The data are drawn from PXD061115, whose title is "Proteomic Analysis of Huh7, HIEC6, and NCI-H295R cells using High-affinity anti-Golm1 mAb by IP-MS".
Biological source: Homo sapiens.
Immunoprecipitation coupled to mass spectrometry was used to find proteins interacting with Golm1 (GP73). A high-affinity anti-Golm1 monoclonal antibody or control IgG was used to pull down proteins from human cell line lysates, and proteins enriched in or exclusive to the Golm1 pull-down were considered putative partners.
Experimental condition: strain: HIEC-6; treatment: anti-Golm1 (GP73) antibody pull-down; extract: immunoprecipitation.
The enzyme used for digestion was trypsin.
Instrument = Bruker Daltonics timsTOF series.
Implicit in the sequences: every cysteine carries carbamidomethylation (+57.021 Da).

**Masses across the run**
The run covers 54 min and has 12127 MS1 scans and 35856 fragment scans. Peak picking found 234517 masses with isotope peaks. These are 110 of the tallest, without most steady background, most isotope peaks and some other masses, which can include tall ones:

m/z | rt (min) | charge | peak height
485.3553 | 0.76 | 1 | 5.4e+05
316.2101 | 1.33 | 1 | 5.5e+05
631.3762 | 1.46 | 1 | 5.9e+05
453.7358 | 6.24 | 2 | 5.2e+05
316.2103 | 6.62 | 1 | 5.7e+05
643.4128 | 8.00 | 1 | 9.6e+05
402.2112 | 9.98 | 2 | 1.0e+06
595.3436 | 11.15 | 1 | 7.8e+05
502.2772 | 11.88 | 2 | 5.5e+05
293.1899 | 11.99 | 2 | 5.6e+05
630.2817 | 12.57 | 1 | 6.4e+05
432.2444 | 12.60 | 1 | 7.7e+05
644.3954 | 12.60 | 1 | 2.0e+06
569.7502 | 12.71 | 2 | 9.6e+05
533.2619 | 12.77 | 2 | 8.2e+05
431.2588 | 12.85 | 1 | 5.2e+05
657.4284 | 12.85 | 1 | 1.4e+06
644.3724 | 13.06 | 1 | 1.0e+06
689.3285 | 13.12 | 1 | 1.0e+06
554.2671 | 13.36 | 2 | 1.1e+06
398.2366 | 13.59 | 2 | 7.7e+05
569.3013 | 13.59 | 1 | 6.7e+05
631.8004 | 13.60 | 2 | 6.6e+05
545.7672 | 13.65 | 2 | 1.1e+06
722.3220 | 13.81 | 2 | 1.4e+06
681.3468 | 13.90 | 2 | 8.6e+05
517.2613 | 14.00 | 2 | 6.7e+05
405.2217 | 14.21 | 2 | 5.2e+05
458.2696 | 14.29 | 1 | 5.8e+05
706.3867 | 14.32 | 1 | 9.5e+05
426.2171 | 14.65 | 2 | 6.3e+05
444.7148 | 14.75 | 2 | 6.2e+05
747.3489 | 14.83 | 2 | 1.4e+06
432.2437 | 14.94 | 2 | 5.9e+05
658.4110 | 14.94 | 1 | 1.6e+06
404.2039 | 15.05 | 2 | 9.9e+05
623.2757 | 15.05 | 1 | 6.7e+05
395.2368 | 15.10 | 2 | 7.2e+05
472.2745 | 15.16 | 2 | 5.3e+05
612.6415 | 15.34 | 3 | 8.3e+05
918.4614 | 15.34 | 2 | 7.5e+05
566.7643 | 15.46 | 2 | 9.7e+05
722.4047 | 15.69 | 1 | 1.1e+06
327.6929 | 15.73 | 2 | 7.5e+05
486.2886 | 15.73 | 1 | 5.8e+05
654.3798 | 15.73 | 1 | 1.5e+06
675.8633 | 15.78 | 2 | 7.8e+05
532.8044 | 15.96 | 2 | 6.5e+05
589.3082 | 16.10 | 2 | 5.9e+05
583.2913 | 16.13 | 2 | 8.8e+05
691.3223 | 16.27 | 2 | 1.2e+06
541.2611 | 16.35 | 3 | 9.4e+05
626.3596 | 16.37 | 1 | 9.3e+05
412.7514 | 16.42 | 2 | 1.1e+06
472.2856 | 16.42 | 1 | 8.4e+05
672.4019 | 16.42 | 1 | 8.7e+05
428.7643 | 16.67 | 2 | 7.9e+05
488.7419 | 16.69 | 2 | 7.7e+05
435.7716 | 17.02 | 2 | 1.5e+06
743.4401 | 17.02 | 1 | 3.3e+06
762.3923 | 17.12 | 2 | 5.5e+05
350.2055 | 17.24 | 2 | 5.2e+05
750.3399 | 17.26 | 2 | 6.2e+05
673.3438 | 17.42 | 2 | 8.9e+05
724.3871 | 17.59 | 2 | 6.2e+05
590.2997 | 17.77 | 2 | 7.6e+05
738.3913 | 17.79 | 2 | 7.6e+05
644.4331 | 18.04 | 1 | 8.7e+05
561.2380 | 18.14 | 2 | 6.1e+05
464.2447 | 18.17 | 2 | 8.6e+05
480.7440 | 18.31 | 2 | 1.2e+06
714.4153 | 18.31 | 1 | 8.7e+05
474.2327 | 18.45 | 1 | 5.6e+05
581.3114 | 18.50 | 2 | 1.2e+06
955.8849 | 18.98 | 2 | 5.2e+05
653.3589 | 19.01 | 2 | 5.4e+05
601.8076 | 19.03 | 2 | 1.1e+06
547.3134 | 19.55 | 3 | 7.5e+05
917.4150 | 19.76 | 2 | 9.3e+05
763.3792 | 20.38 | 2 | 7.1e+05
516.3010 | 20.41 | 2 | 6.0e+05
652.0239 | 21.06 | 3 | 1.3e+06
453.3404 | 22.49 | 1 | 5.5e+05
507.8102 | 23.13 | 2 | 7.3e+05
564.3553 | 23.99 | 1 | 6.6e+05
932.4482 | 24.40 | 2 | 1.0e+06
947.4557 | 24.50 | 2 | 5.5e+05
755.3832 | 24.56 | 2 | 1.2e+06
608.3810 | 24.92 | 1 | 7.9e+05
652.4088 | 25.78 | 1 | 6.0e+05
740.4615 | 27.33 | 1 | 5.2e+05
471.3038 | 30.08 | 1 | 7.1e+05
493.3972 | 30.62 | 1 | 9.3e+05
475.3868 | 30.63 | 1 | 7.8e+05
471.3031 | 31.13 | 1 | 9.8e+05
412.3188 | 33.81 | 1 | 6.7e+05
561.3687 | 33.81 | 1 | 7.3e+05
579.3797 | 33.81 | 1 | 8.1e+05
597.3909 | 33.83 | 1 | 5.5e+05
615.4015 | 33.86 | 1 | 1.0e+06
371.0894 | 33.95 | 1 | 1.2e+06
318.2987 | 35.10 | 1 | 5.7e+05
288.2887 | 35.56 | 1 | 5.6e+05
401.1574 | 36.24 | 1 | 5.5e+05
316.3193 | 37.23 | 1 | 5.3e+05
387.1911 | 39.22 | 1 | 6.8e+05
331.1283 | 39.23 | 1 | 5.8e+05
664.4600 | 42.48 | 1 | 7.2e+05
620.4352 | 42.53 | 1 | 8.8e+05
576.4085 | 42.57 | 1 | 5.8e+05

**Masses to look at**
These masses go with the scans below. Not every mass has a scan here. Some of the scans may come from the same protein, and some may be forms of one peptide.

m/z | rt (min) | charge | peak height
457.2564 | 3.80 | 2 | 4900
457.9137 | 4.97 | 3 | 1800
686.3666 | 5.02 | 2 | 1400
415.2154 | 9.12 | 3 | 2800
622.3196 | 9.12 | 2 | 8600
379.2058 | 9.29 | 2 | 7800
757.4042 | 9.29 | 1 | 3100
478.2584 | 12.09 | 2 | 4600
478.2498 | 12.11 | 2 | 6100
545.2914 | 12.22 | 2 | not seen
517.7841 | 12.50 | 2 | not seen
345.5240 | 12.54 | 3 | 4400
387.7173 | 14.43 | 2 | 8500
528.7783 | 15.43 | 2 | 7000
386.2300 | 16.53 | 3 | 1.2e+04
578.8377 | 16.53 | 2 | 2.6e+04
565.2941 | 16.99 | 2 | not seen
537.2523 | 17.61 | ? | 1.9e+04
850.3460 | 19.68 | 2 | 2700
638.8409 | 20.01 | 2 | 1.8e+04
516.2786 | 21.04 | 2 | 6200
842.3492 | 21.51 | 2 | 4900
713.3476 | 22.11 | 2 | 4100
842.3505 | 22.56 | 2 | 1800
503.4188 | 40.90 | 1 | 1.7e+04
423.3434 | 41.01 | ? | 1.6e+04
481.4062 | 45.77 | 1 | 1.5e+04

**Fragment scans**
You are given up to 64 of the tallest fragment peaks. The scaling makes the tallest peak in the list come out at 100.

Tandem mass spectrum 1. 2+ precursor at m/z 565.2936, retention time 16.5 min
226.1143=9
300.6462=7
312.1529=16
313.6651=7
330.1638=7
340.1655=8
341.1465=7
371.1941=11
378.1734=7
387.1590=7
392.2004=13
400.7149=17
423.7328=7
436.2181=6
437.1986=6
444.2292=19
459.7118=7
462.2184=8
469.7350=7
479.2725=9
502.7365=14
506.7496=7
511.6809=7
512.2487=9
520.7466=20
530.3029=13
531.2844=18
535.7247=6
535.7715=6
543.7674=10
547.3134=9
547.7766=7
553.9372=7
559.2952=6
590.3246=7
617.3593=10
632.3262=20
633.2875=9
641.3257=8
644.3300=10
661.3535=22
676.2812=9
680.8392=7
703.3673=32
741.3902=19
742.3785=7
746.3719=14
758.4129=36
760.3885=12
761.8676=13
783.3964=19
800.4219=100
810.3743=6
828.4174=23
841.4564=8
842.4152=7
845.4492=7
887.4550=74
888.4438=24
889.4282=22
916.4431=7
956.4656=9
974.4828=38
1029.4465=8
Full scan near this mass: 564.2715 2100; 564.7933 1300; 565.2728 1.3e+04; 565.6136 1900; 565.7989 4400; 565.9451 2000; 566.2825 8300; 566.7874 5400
Marked peaks: y_8 (800.4219); y_8^2 (400.7149); y_9 +S (887.4550); y_9^2 (444.2292); b_3 +ELS (330.1638); b_6 +SRA (644.3300); b_7 +P (741.3902); b_7^2 (371.1941); y_8-NH3 (783.3964); y_8-NH3^2 (392.2004); b_3-H2O (312.1529); b_6-H2O^2 (313.6651); b_10-NH3^2 (512.2487)
Likeliest peptide: ELSSRAPAVEA (tentative); ELSRSAPAVEA (speculative)
These differ by one swap of neighbours.

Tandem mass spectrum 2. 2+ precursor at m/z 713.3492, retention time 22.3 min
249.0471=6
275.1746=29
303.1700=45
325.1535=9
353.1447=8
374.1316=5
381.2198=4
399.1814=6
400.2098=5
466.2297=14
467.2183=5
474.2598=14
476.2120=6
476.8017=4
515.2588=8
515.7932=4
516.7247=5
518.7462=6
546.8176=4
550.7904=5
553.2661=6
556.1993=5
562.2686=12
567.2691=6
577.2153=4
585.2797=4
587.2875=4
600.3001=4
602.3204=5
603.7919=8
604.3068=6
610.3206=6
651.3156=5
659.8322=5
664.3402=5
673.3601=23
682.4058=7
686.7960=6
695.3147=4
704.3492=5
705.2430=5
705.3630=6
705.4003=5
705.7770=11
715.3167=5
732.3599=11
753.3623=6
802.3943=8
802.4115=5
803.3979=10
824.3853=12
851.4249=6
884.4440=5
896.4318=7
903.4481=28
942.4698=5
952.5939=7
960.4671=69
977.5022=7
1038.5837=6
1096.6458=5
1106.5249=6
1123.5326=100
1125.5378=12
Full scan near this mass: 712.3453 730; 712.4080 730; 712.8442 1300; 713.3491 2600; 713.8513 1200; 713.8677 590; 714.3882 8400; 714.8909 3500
Marked peaks: y_4 (474.2598); y_5 +Q (602.3204); y_6 +A (673.3601); y_7 +E (802.4115); y_8 +T (903.4481); y_9 +G (960.4671); y_10 +Y (1123.5326); y_10^2 (562.2686); b_2 +[Delta:H(2)C(2)]-IY (303.1700); b_3 +Y (466.2297); b_7 (824.3853); y_9-H2O (942.4698); y_10-NH3 (1106.5249); y_10-H2O^2 (553.2661); a_2 (275.1746); prec-H2O^2 (704.3492)
Likeliest peptide: [Delta:H(2)C(2)]-IYYGTEAQIGER (good)
Source protein: Protein-glutamine gamma-glutamyltransferase K (TGM1, P22735)

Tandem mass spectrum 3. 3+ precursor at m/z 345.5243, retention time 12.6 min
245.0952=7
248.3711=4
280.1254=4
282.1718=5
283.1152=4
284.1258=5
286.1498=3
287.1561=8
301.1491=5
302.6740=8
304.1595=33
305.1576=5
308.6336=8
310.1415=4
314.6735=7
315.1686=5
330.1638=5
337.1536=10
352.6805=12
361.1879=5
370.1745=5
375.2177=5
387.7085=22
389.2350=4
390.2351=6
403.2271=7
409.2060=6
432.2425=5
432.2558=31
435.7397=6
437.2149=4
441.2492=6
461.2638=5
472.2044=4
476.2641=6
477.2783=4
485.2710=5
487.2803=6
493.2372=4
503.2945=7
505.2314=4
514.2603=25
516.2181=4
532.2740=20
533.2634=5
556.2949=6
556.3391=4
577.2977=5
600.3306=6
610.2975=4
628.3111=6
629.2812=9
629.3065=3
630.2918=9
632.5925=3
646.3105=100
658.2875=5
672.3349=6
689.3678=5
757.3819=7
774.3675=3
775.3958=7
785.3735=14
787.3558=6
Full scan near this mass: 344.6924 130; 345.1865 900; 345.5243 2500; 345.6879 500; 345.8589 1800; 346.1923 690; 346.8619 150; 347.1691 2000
Marked peaks: y_2 +ER (304.1595); y_3 +V (403.2271); y_4 +E (532.2740); y_5 +N (646.3105); y_6^2 +K (387.7085); b_4 (503.2945); y_2-H2O (286.1498); y_4-H2O (514.2603); y_5-NH3 (629.2812); y_6-NH3 (757.3819); y_7-NH3^2 (435.7397); internal NEVE (472.2044); internal LKNE (485.2710)
Likeliest peptide: FLKNEVER (firm)
Source protein: Coiled-coil domain-containing protein 6 (CCDC6, Q16204)

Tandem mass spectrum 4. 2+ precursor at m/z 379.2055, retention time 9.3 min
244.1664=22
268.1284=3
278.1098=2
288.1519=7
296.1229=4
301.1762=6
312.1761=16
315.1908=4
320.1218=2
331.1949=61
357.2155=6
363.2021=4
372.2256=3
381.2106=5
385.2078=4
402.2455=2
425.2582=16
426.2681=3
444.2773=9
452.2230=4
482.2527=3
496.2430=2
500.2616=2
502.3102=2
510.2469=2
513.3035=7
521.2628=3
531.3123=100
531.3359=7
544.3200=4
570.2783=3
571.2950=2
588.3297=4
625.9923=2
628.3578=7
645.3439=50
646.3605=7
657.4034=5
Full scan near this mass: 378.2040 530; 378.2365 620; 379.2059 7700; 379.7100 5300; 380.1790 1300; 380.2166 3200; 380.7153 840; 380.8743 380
Marked peaks: y_2 +PK (244.1664); y_3 +S (331.1949); y_4 +L (444.2773); y_5 +S (531.3123); y_6 +P (628.3578); y_4-H2O (426.2681); y_5-H2O (513.3035); b_3-H2O (296.1229); b_5-H2O (496.2430); internal SLS (288.1519); internal PSLS (385.2078)
Likeliest peptide: EPSLSPK (firm)
Source protein: Complement decay-accelerating factor (CD55, P08174)

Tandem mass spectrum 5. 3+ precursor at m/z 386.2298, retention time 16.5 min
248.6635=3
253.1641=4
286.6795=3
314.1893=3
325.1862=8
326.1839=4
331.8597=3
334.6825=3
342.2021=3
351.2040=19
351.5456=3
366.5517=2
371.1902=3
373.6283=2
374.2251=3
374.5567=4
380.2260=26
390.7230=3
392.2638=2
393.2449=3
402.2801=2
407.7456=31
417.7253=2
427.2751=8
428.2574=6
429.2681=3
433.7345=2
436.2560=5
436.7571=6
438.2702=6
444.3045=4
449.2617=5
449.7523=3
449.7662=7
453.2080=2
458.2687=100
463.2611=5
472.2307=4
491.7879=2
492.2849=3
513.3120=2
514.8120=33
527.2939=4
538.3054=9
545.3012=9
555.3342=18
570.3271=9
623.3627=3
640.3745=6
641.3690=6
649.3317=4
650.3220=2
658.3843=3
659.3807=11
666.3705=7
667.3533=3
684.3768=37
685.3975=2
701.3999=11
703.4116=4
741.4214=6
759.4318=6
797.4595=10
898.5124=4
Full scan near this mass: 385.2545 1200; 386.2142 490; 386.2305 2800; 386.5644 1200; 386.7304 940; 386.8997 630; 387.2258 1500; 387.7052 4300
Marked peaks: y_3 +LRR (444.3045); y_4^2 +Q (286.6795); y_5 +E (701.3999); y_5^2 (351.2040); y_6^2 +L (407.7456); y_7^2 +T (458.2687); y_8^2 +L (514.8120); b_8^2 (491.7879); y_2-NH3 (314.1893); y_3-NH3 (427.2751); y_4-NH3 (555.3342); y_5-NH3 (684.3768); y_5-H2O^2 (342.2021); y_6-NH3 (797.4595); y_7-NH3 (898.5124); y_7-H2O^2 (449.2617); y_7-NH3^2 (449.7523); b_3-H2O (325.1862); b_4-H2O (438.2702); prec-H2O^3 (380.2260); internal LEQ (371.1902); internal EQLR (527.2939)
Likeliest peptide: QLTLEQLRR (firm)
Source protein: Coiled-coil domain-containing protein 6 (CCDC6, Q16204)

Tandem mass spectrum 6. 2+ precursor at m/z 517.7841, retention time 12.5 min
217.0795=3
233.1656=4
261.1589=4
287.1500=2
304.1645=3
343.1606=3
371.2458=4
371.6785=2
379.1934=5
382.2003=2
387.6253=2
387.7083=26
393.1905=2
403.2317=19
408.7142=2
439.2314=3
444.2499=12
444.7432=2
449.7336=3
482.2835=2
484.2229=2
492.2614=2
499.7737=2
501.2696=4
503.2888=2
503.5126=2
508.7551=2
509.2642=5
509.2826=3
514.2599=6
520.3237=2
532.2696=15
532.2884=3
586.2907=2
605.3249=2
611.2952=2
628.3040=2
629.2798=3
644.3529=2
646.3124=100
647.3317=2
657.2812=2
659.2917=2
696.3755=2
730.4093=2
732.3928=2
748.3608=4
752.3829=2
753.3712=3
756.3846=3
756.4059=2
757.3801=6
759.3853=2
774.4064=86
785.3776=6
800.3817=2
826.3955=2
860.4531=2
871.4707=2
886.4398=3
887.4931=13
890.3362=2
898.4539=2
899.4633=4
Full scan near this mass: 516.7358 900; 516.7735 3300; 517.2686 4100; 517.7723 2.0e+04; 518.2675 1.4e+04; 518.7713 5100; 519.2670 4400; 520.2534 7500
Same neutral mass as scan 3, in a different charge state and at about the same time. Recurring here: that scan's b_4, y_2, y_3, y_4, y_5 and y_6^2.
Marked peaks: y_2 +ER (304.1645); y_3 +V (403.2317); y_4 +E (532.2696); y_5 +N (646.3124); y_6 +K (774.4064); y_6^2 (387.7083); y_7 +L (887.4931); y_7^2 (444.2499); b_2 +FL (261.1589); b_4 +KN (503.2888); b_7 +EVE (860.4531); y_4-H2O (514.2599); y_5-H2O (628.3040); y_5-NH3 (629.2798); y_6-H2O (756.4059); y_6-NH3 (757.3801); y_6-NH3^2 (379.1934); b_3-H2O (371.2458); a_2 (233.1656); prec-NH3^2 (509.2642); internal NEV (343.1606)
Likeliest peptide: FLKNEVER (firm)
Source protein: Coiled-coil domain-containing protein 6 (CCDC6, Q16204)

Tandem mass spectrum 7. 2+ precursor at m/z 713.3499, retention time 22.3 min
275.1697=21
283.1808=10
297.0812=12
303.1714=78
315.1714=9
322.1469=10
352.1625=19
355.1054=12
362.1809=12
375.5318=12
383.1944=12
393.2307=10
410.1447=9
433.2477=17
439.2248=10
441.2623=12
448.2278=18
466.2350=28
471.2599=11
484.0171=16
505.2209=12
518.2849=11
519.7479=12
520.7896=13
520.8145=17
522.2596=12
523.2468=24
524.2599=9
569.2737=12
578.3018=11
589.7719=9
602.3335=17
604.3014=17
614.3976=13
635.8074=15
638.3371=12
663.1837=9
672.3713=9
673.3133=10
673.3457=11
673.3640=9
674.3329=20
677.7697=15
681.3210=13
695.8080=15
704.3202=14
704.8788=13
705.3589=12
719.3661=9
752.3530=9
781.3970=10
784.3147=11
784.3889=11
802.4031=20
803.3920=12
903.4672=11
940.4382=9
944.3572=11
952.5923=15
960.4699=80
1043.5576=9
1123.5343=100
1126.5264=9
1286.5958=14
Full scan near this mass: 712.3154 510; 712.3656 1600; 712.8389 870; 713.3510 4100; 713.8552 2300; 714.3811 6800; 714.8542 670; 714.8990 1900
The same precursor as scan 2 and at about the same time. Recurring here: that scan's b_2, b_3, y_5, y_6, y_7, y_8, y_9 and y_10.
Marked peaks: y_5 (602.3335); y_6 +A (673.3640); y_7 +E (802.4031); y_8 +T (903.4672); y_9 +G (960.4699); y_10 +Y (1123.5343); y_11 +Y (1286.5958); b_2 +[Delta:H(2)C(2)]-IY (303.1714); b_3 +Y (466.2350); b_4 +G (523.2468); y_7-H2O (784.3889); b_3-H2O (448.2278)
Likeliest peptide: [Delta:H(2)C(2)]-IYYGTEAQIGER (good)
Source protein: Protein-glutamine gamma-glutamyltransferase K (TGM1, P22735)

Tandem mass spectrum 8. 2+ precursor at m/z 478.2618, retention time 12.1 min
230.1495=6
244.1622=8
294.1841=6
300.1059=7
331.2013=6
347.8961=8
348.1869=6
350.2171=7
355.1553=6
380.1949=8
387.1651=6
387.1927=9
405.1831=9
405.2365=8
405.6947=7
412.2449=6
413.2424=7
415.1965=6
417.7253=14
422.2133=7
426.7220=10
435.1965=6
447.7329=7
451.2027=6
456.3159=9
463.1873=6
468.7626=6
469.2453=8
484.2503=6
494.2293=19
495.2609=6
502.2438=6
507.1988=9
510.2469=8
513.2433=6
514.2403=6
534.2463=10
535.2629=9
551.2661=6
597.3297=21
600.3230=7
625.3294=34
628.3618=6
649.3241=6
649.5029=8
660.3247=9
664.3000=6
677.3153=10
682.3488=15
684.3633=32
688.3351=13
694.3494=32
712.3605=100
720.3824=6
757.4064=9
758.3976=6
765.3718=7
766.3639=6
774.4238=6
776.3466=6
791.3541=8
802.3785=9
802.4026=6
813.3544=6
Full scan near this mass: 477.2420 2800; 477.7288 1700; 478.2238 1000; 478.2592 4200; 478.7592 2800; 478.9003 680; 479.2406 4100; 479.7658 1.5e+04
Relative to scan 4, the neutral mass is about 198.11 Da heavier. Shared peaks include that scan's y_2, y_3 and y_6.
Marked peaks: y_2 +PK (244.1622); y_3 +S (331.2013); y_6 +PSL (628.3618); y_7 +E (757.4064); b_5 (625.3294); b_6 +S (712.3605); b_4-H2O (494.2293); b_6-H2O (694.3494); a_5 (597.3297); a_6 (684.3633)
Likeliest peptide: [Acetyl]-REPSLSPK (good)
Source protein: Complement decay-accelerating factor (CD55, P08174)

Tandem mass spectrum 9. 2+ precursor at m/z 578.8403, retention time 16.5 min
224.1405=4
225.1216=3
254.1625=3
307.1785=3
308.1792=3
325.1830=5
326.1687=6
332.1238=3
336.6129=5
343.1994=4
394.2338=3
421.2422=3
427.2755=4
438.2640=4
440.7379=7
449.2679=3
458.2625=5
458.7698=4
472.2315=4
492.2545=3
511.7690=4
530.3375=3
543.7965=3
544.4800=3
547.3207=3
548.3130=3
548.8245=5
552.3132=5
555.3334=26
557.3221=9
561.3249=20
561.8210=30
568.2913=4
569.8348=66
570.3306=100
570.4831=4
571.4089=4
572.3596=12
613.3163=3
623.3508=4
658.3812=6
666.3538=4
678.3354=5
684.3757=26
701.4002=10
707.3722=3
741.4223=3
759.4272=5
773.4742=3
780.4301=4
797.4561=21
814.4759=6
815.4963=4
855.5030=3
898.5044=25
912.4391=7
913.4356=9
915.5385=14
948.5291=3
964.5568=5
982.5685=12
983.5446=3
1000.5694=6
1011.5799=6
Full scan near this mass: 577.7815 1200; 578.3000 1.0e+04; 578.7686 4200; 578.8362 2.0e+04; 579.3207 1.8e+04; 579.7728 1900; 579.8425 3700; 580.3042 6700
Marked peaks: y_4 (572.3596); y_5 +E (701.4002); y_6 +L (814.4759); y_7 +T (915.5385); b_3 +QLT (343.1994); b_8 (982.5685); y_3-NH3 (427.2755); y_4-NH3 (555.3334); y_5-NH3 (684.3757); y_6-NH3 (797.4561); y_7-NH3 (898.5044); y_7-H2O^2 (449.2679); y_8-NH3 (1011.5799); b_2-H2O (224.1405); b_2-NH3 (225.1216); b_3-H2O (325.1830); b_3-NH3 (326.1687); b_4-H2O (438.2640); b_5-NH3 (568.2913); b_8-H2O (964.5568); prec-H2O^2 (569.8348); prec-NH3^2 (570.3306)
Likeliest peptide: QLTLEQLRR (firm)
Source protein: Coiled-coil domain-containing protein 6 (CCDC6, Q16204)

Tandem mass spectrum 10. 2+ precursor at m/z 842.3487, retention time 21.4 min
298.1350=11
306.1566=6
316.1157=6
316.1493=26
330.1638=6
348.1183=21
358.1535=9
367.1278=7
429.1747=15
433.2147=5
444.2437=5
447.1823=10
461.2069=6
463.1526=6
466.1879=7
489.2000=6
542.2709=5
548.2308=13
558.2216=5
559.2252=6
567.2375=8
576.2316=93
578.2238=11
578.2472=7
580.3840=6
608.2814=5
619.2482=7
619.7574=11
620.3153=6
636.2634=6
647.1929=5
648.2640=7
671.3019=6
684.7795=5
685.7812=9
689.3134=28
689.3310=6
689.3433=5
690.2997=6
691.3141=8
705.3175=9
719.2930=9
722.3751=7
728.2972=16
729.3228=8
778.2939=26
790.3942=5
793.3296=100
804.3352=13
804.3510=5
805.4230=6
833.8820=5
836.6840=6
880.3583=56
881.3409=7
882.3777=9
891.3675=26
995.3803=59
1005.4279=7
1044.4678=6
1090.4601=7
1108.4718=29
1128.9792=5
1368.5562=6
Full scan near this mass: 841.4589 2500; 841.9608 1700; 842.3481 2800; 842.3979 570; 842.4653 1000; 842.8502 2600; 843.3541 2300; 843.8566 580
Marked peaks: y_2 +MR (306.1566); y_4 +NM[Oxidation] (567.2375); y_6 +PE (793.3296); y_7 +S (880.3583); y_8 +D (995.3803); y_9 +I (1108.4718); y_11 +ME (1368.5562); y_11^2 (684.7795); y_12^2 +S (728.2972); b_3 +DIS (316.1493); b_4 +M (447.1823); b_5 +E (576.2316); b_6 +I (689.3134); b_7 +D (804.3510); b_8 +S (891.3675); y_8-H2O^2 (489.2000); y_9-CH4SO (1044.4678); y_9-H2O (1090.4601); y_12-H2O^2 (719.2930); b_3-H2O (298.1350); b_4-H2O (429.1747); b_5-H2O (558.2216); b_6-H2O (671.3019); internal SME (348.1183); internal ISME (461.2069)
Likeliest peptide: DISMEIDSPENM[Oxidation]MR (fair); DISMEIDSPENMM[Oxidation]R (speculative)
The fragments leave the site open.
Source protein: Coiled-coil domain-containing protein 6 (CCDC6, Q16204)

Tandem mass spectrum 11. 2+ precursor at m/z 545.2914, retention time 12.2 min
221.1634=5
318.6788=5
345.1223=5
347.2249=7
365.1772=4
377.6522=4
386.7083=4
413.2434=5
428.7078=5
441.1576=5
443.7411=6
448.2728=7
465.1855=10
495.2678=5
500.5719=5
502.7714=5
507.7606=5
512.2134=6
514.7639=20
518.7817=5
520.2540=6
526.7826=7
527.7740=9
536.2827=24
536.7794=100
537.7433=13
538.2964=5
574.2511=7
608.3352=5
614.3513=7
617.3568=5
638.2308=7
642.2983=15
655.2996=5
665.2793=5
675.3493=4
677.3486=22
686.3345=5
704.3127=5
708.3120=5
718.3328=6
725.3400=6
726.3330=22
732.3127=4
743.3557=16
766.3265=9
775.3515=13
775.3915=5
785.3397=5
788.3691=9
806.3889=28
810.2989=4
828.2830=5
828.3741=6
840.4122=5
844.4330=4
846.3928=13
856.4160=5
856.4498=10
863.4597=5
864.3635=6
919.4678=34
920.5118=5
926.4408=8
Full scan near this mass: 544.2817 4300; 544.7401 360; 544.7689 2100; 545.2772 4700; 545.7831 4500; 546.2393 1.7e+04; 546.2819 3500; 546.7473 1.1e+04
Marked peaks: y_3 +ISK (347.2249); y_4 +T (448.2728); y_6 +ND (677.3486); y_7 +E (806.3889); y_8 +L (919.4678); b_3 +[Acetyl]-KLE (413.2434); b_5 +ND (642.2983); b_6 +T (743.3557); b_7 +I (856.4498); y_7-H2O (788.3691); b_6-H2O (725.3400); b_6-NH3 (726.3330); b_8-NH3 (926.4408); prec-H2O^2 (536.2827); prec-NH3^2 (536.7794)
Likeliest peptide: [Acetyl]-KLENDTISK (good)
Source protein: Coiled-coil domain-containing protein 6 (CCDC6, Q16204)

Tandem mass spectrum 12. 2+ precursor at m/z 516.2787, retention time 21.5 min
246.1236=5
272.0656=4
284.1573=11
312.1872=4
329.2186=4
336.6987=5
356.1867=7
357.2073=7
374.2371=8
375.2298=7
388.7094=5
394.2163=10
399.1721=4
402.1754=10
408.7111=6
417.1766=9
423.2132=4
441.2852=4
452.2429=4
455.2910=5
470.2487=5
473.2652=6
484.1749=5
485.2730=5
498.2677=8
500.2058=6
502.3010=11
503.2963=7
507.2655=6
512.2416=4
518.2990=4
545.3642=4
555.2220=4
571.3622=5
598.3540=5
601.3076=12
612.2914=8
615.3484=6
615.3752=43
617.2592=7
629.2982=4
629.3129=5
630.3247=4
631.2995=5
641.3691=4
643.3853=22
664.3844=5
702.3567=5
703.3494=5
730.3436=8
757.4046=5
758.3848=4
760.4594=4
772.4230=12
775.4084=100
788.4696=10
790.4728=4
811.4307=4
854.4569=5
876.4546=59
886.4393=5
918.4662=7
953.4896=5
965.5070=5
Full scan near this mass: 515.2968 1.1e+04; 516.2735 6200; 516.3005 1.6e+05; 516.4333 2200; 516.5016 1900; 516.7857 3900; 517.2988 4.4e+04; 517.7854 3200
Marked peaks: y_3 +NLK (374.2371); y_5 +LQ (615.3752); y_6 +C (775.4084); y_7 +T (876.4546); b_3 +[Acetyl]-LTC (417.1766); y_3-NH3 (357.2073); y_4-NH3 (485.2730); y_5-NH3 (598.3540); y_6-NH3 (758.3848); internal CLQ (402.1754)
Likeliest peptide: [Acetyl]-LTCLQNLK (good)
Source protein: Complement decay-accelerating factor (CD55, P08174)

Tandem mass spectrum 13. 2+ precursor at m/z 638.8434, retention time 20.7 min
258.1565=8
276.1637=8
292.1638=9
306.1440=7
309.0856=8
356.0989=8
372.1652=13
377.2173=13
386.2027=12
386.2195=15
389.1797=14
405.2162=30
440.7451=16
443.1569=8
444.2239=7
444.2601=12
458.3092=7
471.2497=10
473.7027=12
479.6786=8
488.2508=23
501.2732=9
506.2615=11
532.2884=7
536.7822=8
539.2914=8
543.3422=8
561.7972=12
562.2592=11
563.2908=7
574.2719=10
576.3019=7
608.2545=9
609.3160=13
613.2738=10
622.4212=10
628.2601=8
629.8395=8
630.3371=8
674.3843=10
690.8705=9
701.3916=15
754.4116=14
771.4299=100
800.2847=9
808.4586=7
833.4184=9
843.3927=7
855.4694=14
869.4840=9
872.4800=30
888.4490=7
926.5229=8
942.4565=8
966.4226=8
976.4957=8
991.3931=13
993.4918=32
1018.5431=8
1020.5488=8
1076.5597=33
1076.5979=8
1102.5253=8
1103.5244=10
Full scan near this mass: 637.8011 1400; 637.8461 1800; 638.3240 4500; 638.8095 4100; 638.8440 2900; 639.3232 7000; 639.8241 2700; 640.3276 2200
Marked peaks: y_2 +TR (276.1637); y_6 (674.3843); y_7 +P (771.4299); y_7^2 (386.2195); y_8 +T (872.4800); y_10 +GF (1076.5597); b_4 (405.2162); b_5 +T (506.2615); b_9 (888.4490); y_2-H2O (258.1565); y_7-NH3 (754.4116); y_7-H2O^2 (377.2173); y_8-NH3 (855.4694); y_9-H2O^2 (501.2732); b_5-H2O (488.2508); prec-H2O^2 (629.8395); prec-NH3^2 (630.3371); internal GFT (306.1440)
Likeliest peptide: TVGFTPPTSLTR (firm)
Source protein: Coiled-coil domain-containing protein 6 (CCDC6, Q16204)

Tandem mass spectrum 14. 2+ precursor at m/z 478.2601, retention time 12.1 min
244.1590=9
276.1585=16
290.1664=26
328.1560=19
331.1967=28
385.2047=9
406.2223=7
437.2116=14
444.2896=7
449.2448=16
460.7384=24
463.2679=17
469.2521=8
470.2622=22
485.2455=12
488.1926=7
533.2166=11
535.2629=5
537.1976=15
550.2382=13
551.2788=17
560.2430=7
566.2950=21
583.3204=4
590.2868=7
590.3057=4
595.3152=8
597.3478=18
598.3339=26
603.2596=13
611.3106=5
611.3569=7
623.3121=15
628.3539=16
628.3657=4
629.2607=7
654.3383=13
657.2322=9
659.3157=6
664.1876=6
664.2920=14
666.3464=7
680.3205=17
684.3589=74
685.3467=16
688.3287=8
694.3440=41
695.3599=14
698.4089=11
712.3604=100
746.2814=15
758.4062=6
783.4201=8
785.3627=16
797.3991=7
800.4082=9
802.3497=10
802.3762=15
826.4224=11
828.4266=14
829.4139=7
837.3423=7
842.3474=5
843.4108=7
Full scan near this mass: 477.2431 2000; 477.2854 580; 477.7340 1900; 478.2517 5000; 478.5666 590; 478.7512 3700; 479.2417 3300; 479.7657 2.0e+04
The same precursor as scan 8 and at about the same time. Shared peaks include scan 8's b_6, y_3 and y_6.
Marked peaks: y_3 +SPK (331.1967); y_6 +PSL (628.3657); b_6 (712.3604); b_6-H2O (694.3440); internal PSLS (385.2047)
Likeliest peptide: [Acetyl]-REPSLSPK (fair)
Source protein: Complement decay-accelerating factor (CD55, P08174), if the peptide is right

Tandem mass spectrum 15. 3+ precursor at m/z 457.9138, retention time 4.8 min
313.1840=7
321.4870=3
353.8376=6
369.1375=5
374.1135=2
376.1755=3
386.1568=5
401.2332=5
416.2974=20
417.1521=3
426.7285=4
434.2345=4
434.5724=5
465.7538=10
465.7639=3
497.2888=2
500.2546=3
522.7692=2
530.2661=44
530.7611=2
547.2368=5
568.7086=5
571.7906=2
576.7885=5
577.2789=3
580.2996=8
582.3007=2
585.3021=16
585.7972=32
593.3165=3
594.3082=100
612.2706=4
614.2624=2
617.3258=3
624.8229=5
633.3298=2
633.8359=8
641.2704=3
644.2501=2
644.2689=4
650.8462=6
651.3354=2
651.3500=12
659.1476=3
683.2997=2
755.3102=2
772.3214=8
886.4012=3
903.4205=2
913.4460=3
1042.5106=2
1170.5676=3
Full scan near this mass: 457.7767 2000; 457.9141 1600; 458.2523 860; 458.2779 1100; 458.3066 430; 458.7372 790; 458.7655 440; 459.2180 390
Marked peaks: y_3 +LRK (416.2974); y_6^2 +NRD (401.2332); y_7^2 +E (465.7639); y_9^2 +QE (594.3082); y_10^2 +L (650.8462); y_10^3 (434.2345); b_3 +ALQ (313.1840); y_8-NH3 (1042.5106); y_9-NH3 (1170.5676); y_9-H2O^2 (585.3021); y_9-NH3^2 (585.7972); y_10^3 13C (434.5724)
Likeliest peptide: ALQEENRDLRK (firm)
Source protein: Coiled-coil domain-containing protein 6 (CCDC6, Q16204)

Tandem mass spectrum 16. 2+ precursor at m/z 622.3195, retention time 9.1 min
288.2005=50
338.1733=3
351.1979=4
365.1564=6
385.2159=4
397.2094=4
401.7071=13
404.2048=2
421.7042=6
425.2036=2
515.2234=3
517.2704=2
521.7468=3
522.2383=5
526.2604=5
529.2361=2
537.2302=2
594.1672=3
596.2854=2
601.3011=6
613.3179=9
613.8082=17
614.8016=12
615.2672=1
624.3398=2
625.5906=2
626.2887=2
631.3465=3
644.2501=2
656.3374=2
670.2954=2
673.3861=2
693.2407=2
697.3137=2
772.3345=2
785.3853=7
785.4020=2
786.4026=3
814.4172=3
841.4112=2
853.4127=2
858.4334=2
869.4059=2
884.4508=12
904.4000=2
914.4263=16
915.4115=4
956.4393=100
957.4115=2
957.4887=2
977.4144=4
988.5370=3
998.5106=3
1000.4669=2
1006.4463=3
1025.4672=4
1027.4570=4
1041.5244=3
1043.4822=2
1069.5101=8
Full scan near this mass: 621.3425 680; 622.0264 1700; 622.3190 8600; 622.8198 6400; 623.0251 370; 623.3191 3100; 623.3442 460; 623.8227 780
Marked peaks: y_2 +LR (288.2005); y_5 +NRD (673.3861); y_6^2 +E (401.7071); b_7 (841.4112); b_8 +D (956.4393); b_9 +L (1069.5101); y_3-H2O (385.2159); y_5-NH3 (656.3374); y_6-NH3 (785.3853); y_7-NH3 (914.4263); y_8-H2O (1041.5244); y_8-NH3^2 (521.7468); b_4-NH3 (425.2036); b_9-H2O^2 (526.2604); prec-H2O^2 (613.3179); prec-NH3^2 (613.8082); internal EENR (529.2361)
Likeliest peptide: ALQEENRDLR (good)
Source protein: Coiled-coil domain-containing protein 6 (CCDC6, Q16204)

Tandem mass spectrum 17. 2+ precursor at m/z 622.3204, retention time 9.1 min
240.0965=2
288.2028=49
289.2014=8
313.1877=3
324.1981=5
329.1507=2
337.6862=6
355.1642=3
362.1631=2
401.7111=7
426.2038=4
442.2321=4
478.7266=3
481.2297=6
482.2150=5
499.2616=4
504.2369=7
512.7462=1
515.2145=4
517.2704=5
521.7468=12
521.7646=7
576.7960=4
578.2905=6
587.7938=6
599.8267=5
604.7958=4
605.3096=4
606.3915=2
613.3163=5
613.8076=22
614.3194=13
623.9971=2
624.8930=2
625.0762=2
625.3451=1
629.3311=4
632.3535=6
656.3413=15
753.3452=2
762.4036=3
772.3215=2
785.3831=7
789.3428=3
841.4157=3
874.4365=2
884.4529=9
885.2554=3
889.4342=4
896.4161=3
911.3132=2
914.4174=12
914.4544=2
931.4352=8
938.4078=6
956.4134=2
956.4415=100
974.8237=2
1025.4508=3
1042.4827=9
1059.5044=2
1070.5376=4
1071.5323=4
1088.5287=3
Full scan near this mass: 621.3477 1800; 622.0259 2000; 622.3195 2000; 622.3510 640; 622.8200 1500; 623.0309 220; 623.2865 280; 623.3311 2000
The same precursor as scan 16 and at about the same time. The peaks in common include scan 16's b_7, b_8, y_2 and y_6^2.
Marked peaks: y_2 +LR (288.2028); y_6^2 (401.7111); y_8 +QE (1059.5044); b_3 +ALQ (313.1877); b_4 +E (442.2321); b_7 +ENR (841.4157); b_8 +D (956.4415); b_8^2 (478.7266); y_5-NH3 (656.3413); y_6-NH3 (785.3831); y_8-NH3 (1042.4827); y_8-NH3^2 (521.7468); y_9-NH3^2 (578.2905); prec-H2O^2 (613.3163); prec-NH3^2 (613.8076); internal NRDL (499.2616)
Likeliest peptide: ALQEENRDLR (good)
Source protein: Coiled-coil domain-containing protein 6 (CCDC6, Q16204)

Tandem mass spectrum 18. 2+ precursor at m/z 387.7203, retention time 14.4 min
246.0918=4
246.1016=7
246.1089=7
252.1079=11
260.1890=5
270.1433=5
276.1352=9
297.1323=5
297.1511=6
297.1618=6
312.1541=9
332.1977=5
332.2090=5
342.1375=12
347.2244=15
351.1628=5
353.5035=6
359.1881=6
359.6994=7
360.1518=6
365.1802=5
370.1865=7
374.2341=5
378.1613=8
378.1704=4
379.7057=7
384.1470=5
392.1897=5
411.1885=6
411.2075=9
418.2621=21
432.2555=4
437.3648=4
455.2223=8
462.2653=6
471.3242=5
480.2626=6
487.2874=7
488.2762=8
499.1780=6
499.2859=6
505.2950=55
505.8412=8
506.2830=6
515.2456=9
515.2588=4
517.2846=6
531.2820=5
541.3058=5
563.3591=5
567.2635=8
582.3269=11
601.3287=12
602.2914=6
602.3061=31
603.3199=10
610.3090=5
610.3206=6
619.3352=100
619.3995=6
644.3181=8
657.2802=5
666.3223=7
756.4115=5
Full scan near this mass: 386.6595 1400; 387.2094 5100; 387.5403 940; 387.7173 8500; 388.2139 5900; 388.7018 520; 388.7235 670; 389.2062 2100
Marked peaks: y_3 +SLK (347.2244); y_4 +A (418.2621); y_5 +S (505.2950); y_6 +N (619.3352); b_2 +[Acetyl]-LN (270.1433); b_5 +SAS (515.2456); y_5-H2O (487.2874); y_6-H2O (601.3287); y_6-NH3 (602.3061); b_4-NH3 (411.1885); b_6-H2O (610.3206); internal SAS (246.1089); internal SASL (359.1881)
Likeliest peptide: [Acetyl]-LNSASLK (fair)
Source protein: Complement decay-accelerating factor (CD55, P08174), if the peptide is right

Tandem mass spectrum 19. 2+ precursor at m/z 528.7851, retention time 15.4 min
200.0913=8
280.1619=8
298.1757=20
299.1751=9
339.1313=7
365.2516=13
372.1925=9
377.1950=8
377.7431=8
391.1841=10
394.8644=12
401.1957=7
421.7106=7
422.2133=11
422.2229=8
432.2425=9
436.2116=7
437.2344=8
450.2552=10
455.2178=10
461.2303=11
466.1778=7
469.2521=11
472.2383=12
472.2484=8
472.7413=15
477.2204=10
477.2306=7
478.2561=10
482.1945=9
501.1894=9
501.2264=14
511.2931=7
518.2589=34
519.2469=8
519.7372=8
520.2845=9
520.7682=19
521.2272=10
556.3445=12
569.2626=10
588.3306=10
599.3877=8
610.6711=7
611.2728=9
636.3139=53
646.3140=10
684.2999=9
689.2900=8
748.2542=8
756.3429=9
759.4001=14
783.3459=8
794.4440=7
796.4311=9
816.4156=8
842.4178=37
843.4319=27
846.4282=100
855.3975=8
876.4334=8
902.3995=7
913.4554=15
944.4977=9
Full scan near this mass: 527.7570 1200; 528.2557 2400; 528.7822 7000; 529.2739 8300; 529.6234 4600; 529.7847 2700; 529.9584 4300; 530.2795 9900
Marked peaks: y_4 (518.2589); y_5 +Q (646.3140); y_6 +L (759.4001); y_7 +S (846.4282); b_3 +[Delta:H(2)C(2)]-LAS (298.1757); b_7 (796.4311); y_3-H2O (372.1925); y_4-NH3 (501.2264); b_3-H2O (280.1619); prec-NH3^2 (520.2845)
Likeliest peptide: [Delta:H(2)C(2)]-LASLQQENK (good)
Source protein: Coiled-coil domain-containing protein 6 (CCDC6, Q16204)

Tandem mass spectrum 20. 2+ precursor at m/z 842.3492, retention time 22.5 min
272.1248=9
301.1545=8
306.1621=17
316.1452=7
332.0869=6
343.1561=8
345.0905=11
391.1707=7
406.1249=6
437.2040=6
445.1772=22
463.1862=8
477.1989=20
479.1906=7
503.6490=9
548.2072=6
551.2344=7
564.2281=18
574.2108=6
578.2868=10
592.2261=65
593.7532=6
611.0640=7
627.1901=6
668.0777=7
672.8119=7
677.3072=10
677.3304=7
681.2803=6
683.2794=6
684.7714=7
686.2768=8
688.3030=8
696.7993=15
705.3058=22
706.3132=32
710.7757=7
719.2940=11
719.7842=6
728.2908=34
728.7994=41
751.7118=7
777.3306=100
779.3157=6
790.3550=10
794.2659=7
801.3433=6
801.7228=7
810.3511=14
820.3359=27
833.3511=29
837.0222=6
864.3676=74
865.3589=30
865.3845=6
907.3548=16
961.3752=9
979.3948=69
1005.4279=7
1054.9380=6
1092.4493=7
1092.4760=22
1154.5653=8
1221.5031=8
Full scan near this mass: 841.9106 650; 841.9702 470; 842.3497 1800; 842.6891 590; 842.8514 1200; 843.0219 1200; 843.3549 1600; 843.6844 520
Marked peaks: y_2 +MR (306.1621); y_3 +M (437.2040); y_4 +N (551.2344); y_6 +PE (777.3306); y_7 +S (864.3676); y_8 +D (979.3948); y_9 +I (1092.4760); y_10 +E (1221.5031); y_11^2 +M[Oxidation] (684.7714); y_12^2 +S (728.2908); b_3 +DIS (316.1452); b_4 +M[Oxidation] (463.1862); b_5 +E (592.2261); b_6 +I (705.3058); b_7 +D (820.3359); b_8 +S (907.3548); y_8-H2O (961.3752); y_12-H2O^2 (719.2940); y_12-NH3^2 (719.7842); b_4-H2O (445.1772); b_5-H2O (574.2108); a_5 (564.2281); prec-CH4SO^2 (810.3511); prec-H2O^2 (833.3511); internal ISM[Oxidation]E (477.1989)
Likeliest peptide: DISM[Oxidation]EIDSPENMMR (firm)
Source protein: Coiled-coil domain-containing protein 6 (CCDC6, Q16204)

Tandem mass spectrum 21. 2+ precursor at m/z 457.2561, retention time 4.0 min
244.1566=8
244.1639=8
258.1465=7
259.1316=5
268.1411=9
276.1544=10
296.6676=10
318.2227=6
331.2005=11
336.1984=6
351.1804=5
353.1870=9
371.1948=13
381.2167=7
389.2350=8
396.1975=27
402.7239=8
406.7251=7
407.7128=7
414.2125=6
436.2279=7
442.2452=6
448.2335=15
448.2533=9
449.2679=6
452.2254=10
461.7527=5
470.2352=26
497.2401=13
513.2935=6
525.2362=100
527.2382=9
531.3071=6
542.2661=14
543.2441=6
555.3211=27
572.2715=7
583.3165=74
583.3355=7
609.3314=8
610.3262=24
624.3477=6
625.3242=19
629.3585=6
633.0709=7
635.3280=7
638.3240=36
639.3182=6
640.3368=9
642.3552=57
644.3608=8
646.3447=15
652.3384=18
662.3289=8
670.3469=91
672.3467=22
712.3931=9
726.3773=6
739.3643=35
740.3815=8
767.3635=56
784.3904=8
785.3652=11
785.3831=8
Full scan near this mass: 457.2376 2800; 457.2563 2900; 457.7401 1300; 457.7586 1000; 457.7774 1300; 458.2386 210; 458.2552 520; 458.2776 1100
Relative to scan 8, the neutral mass is about 42.01 Da lighter. The peaks in common include that scan's y_2 and y_3. Moved by the same mass: scan 8's b_5 to 583.3165, b_6 to 670.3469.
Marked peaks: y_2 +PK (244.1639); y_3 +S (331.2005); y_5 +SL (531.3071); b_4 (470.2352); b_5 +L (583.3165); b_6 +S (670.3469); y_5-H2O (513.2935); y_7-NH3 (740.3815); b_2-H2O (268.1411); b_4-H2O (452.2254); b_6-H2O (652.3384); a_5 (555.3211); a_6 (642.3552); prec-H2O^2 (448.2533)
Likeliest peptide: REPSLSPK (firm)
Source protein: Complement decay-accelerating factor (CD55, P08174)

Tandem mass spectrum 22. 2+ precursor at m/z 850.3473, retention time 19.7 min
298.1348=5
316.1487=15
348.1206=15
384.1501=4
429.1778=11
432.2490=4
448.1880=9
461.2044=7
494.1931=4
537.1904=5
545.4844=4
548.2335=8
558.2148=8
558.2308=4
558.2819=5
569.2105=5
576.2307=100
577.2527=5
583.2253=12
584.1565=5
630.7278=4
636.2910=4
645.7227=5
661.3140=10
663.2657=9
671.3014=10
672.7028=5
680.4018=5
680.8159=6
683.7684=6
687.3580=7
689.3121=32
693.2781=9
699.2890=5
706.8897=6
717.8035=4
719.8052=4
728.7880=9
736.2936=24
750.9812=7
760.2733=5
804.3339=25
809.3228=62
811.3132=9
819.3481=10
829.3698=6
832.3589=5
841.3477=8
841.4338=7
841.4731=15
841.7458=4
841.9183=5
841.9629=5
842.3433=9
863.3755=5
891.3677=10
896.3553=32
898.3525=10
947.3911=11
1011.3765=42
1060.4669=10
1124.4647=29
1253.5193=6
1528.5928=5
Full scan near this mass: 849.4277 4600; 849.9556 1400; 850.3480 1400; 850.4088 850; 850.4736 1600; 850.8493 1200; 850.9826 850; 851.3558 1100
Marked peaks: y_4 (583.2253); y_6 +PE (809.3228); y_7 +S (896.3553); y_8 +D (1011.3765); y_9 +I (1124.4647); y_10 +E (1253.5193); y_12^2 +SM (736.2936); b_3 +DIS (316.1487); b_5 +ME (576.2307); b_6 +I (689.3121); b_7 +D (804.3339); b_8 +S (891.3677); y_7-CH4SO (832.3589); y_9-CH4SO (1060.4669); y_11-H2O^2 (683.7684); b_3-H2O (298.1348); b_4-H2O (429.1778); b_5-H2O (558.2148); b_6-H2O (671.3014); a_5 (548.2335); a_6 (661.3140); a_8 (863.3755); prec-H2O^2 (841.3477); internal SME (348.1206); internal ISME (461.2044)
Likeliest peptide: DISMEIDSPENM[Oxidation]M[Oxidation]R (firm)
Source protein: Coiled-coil domain-containing protein 6 (CCDC6, Q16204)

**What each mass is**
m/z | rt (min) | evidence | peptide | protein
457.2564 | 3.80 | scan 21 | REPSLSPK | CD55
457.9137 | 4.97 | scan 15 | ALQEENRDLRK | CCDC6
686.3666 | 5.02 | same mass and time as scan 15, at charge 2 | ALQEENRDLRK | CCDC6
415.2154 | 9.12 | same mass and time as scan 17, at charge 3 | ALQEENRDLR | CCDC6
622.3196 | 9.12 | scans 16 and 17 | ALQEENRDLR | CCDC6
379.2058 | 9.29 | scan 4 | EPSLSPK | CD55
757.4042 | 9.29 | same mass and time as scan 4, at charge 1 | EPSLSPK | CD55
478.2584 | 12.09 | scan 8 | [Acetyl]-REPSLSPK | CD55
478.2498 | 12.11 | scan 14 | [Acetyl]-REPSLSPK (uncertain) | CD55, if the peptide is right
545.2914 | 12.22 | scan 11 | [Acetyl]-KLENDTISK | CCDC6
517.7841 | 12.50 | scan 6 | FLKNEVER | CCDC6
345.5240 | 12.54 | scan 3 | FLKNEVER | CCDC6
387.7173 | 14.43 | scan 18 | [Acetyl]-LNSASLK (uncertain) | CD55, if the peptide is right
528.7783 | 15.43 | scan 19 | [Delta:H(2)C(2)]-LASLQQENK | CCDC6
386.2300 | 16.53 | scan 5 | QLTLEQLRR | CCDC6
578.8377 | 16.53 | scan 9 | QLTLEQLRR | CCDC6
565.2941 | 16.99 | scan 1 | ELSSRAPAVEA (only a guess) | -
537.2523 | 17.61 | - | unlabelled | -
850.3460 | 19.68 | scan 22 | DISMEIDSPENM[Oxidation]M[Oxidation]R | CCDC6
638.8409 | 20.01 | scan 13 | TVGFTPPTSLTR | CCDC6
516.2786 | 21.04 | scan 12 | [Acetyl]-LTCLQNLK | CD55
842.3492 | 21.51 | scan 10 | DISMEIDSPENM[Oxidation]MR (site uncertain) | CCDC6
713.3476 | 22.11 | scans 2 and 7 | [Delta:H(2)C(2)]-IYYGTEAQIGER | TGM1
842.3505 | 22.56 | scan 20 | DISM[Oxidation]EIDSPENMMR | CCDC6
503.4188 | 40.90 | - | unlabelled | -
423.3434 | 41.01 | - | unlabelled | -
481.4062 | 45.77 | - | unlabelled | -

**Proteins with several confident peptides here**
- Scans 3, 5, 6, 9, 10, 11, 13, 15, 16, 17, 19, 20 and 22: 8 peptides of Coiled-coil domain-containing protein 6 (CCDC6, Q16204). These scans cover residues 63-71, 86-96, 180-197, 247-260, 264-271 and 376-387 of its 474 residues.
- Scans 4, 8, 12 and 21: 3 peptides of Complement decay-accelerating factor (CD55, P08174). These scans cover residues 135-150 of its 381 residues. Scans 14 and 18 may belong here too.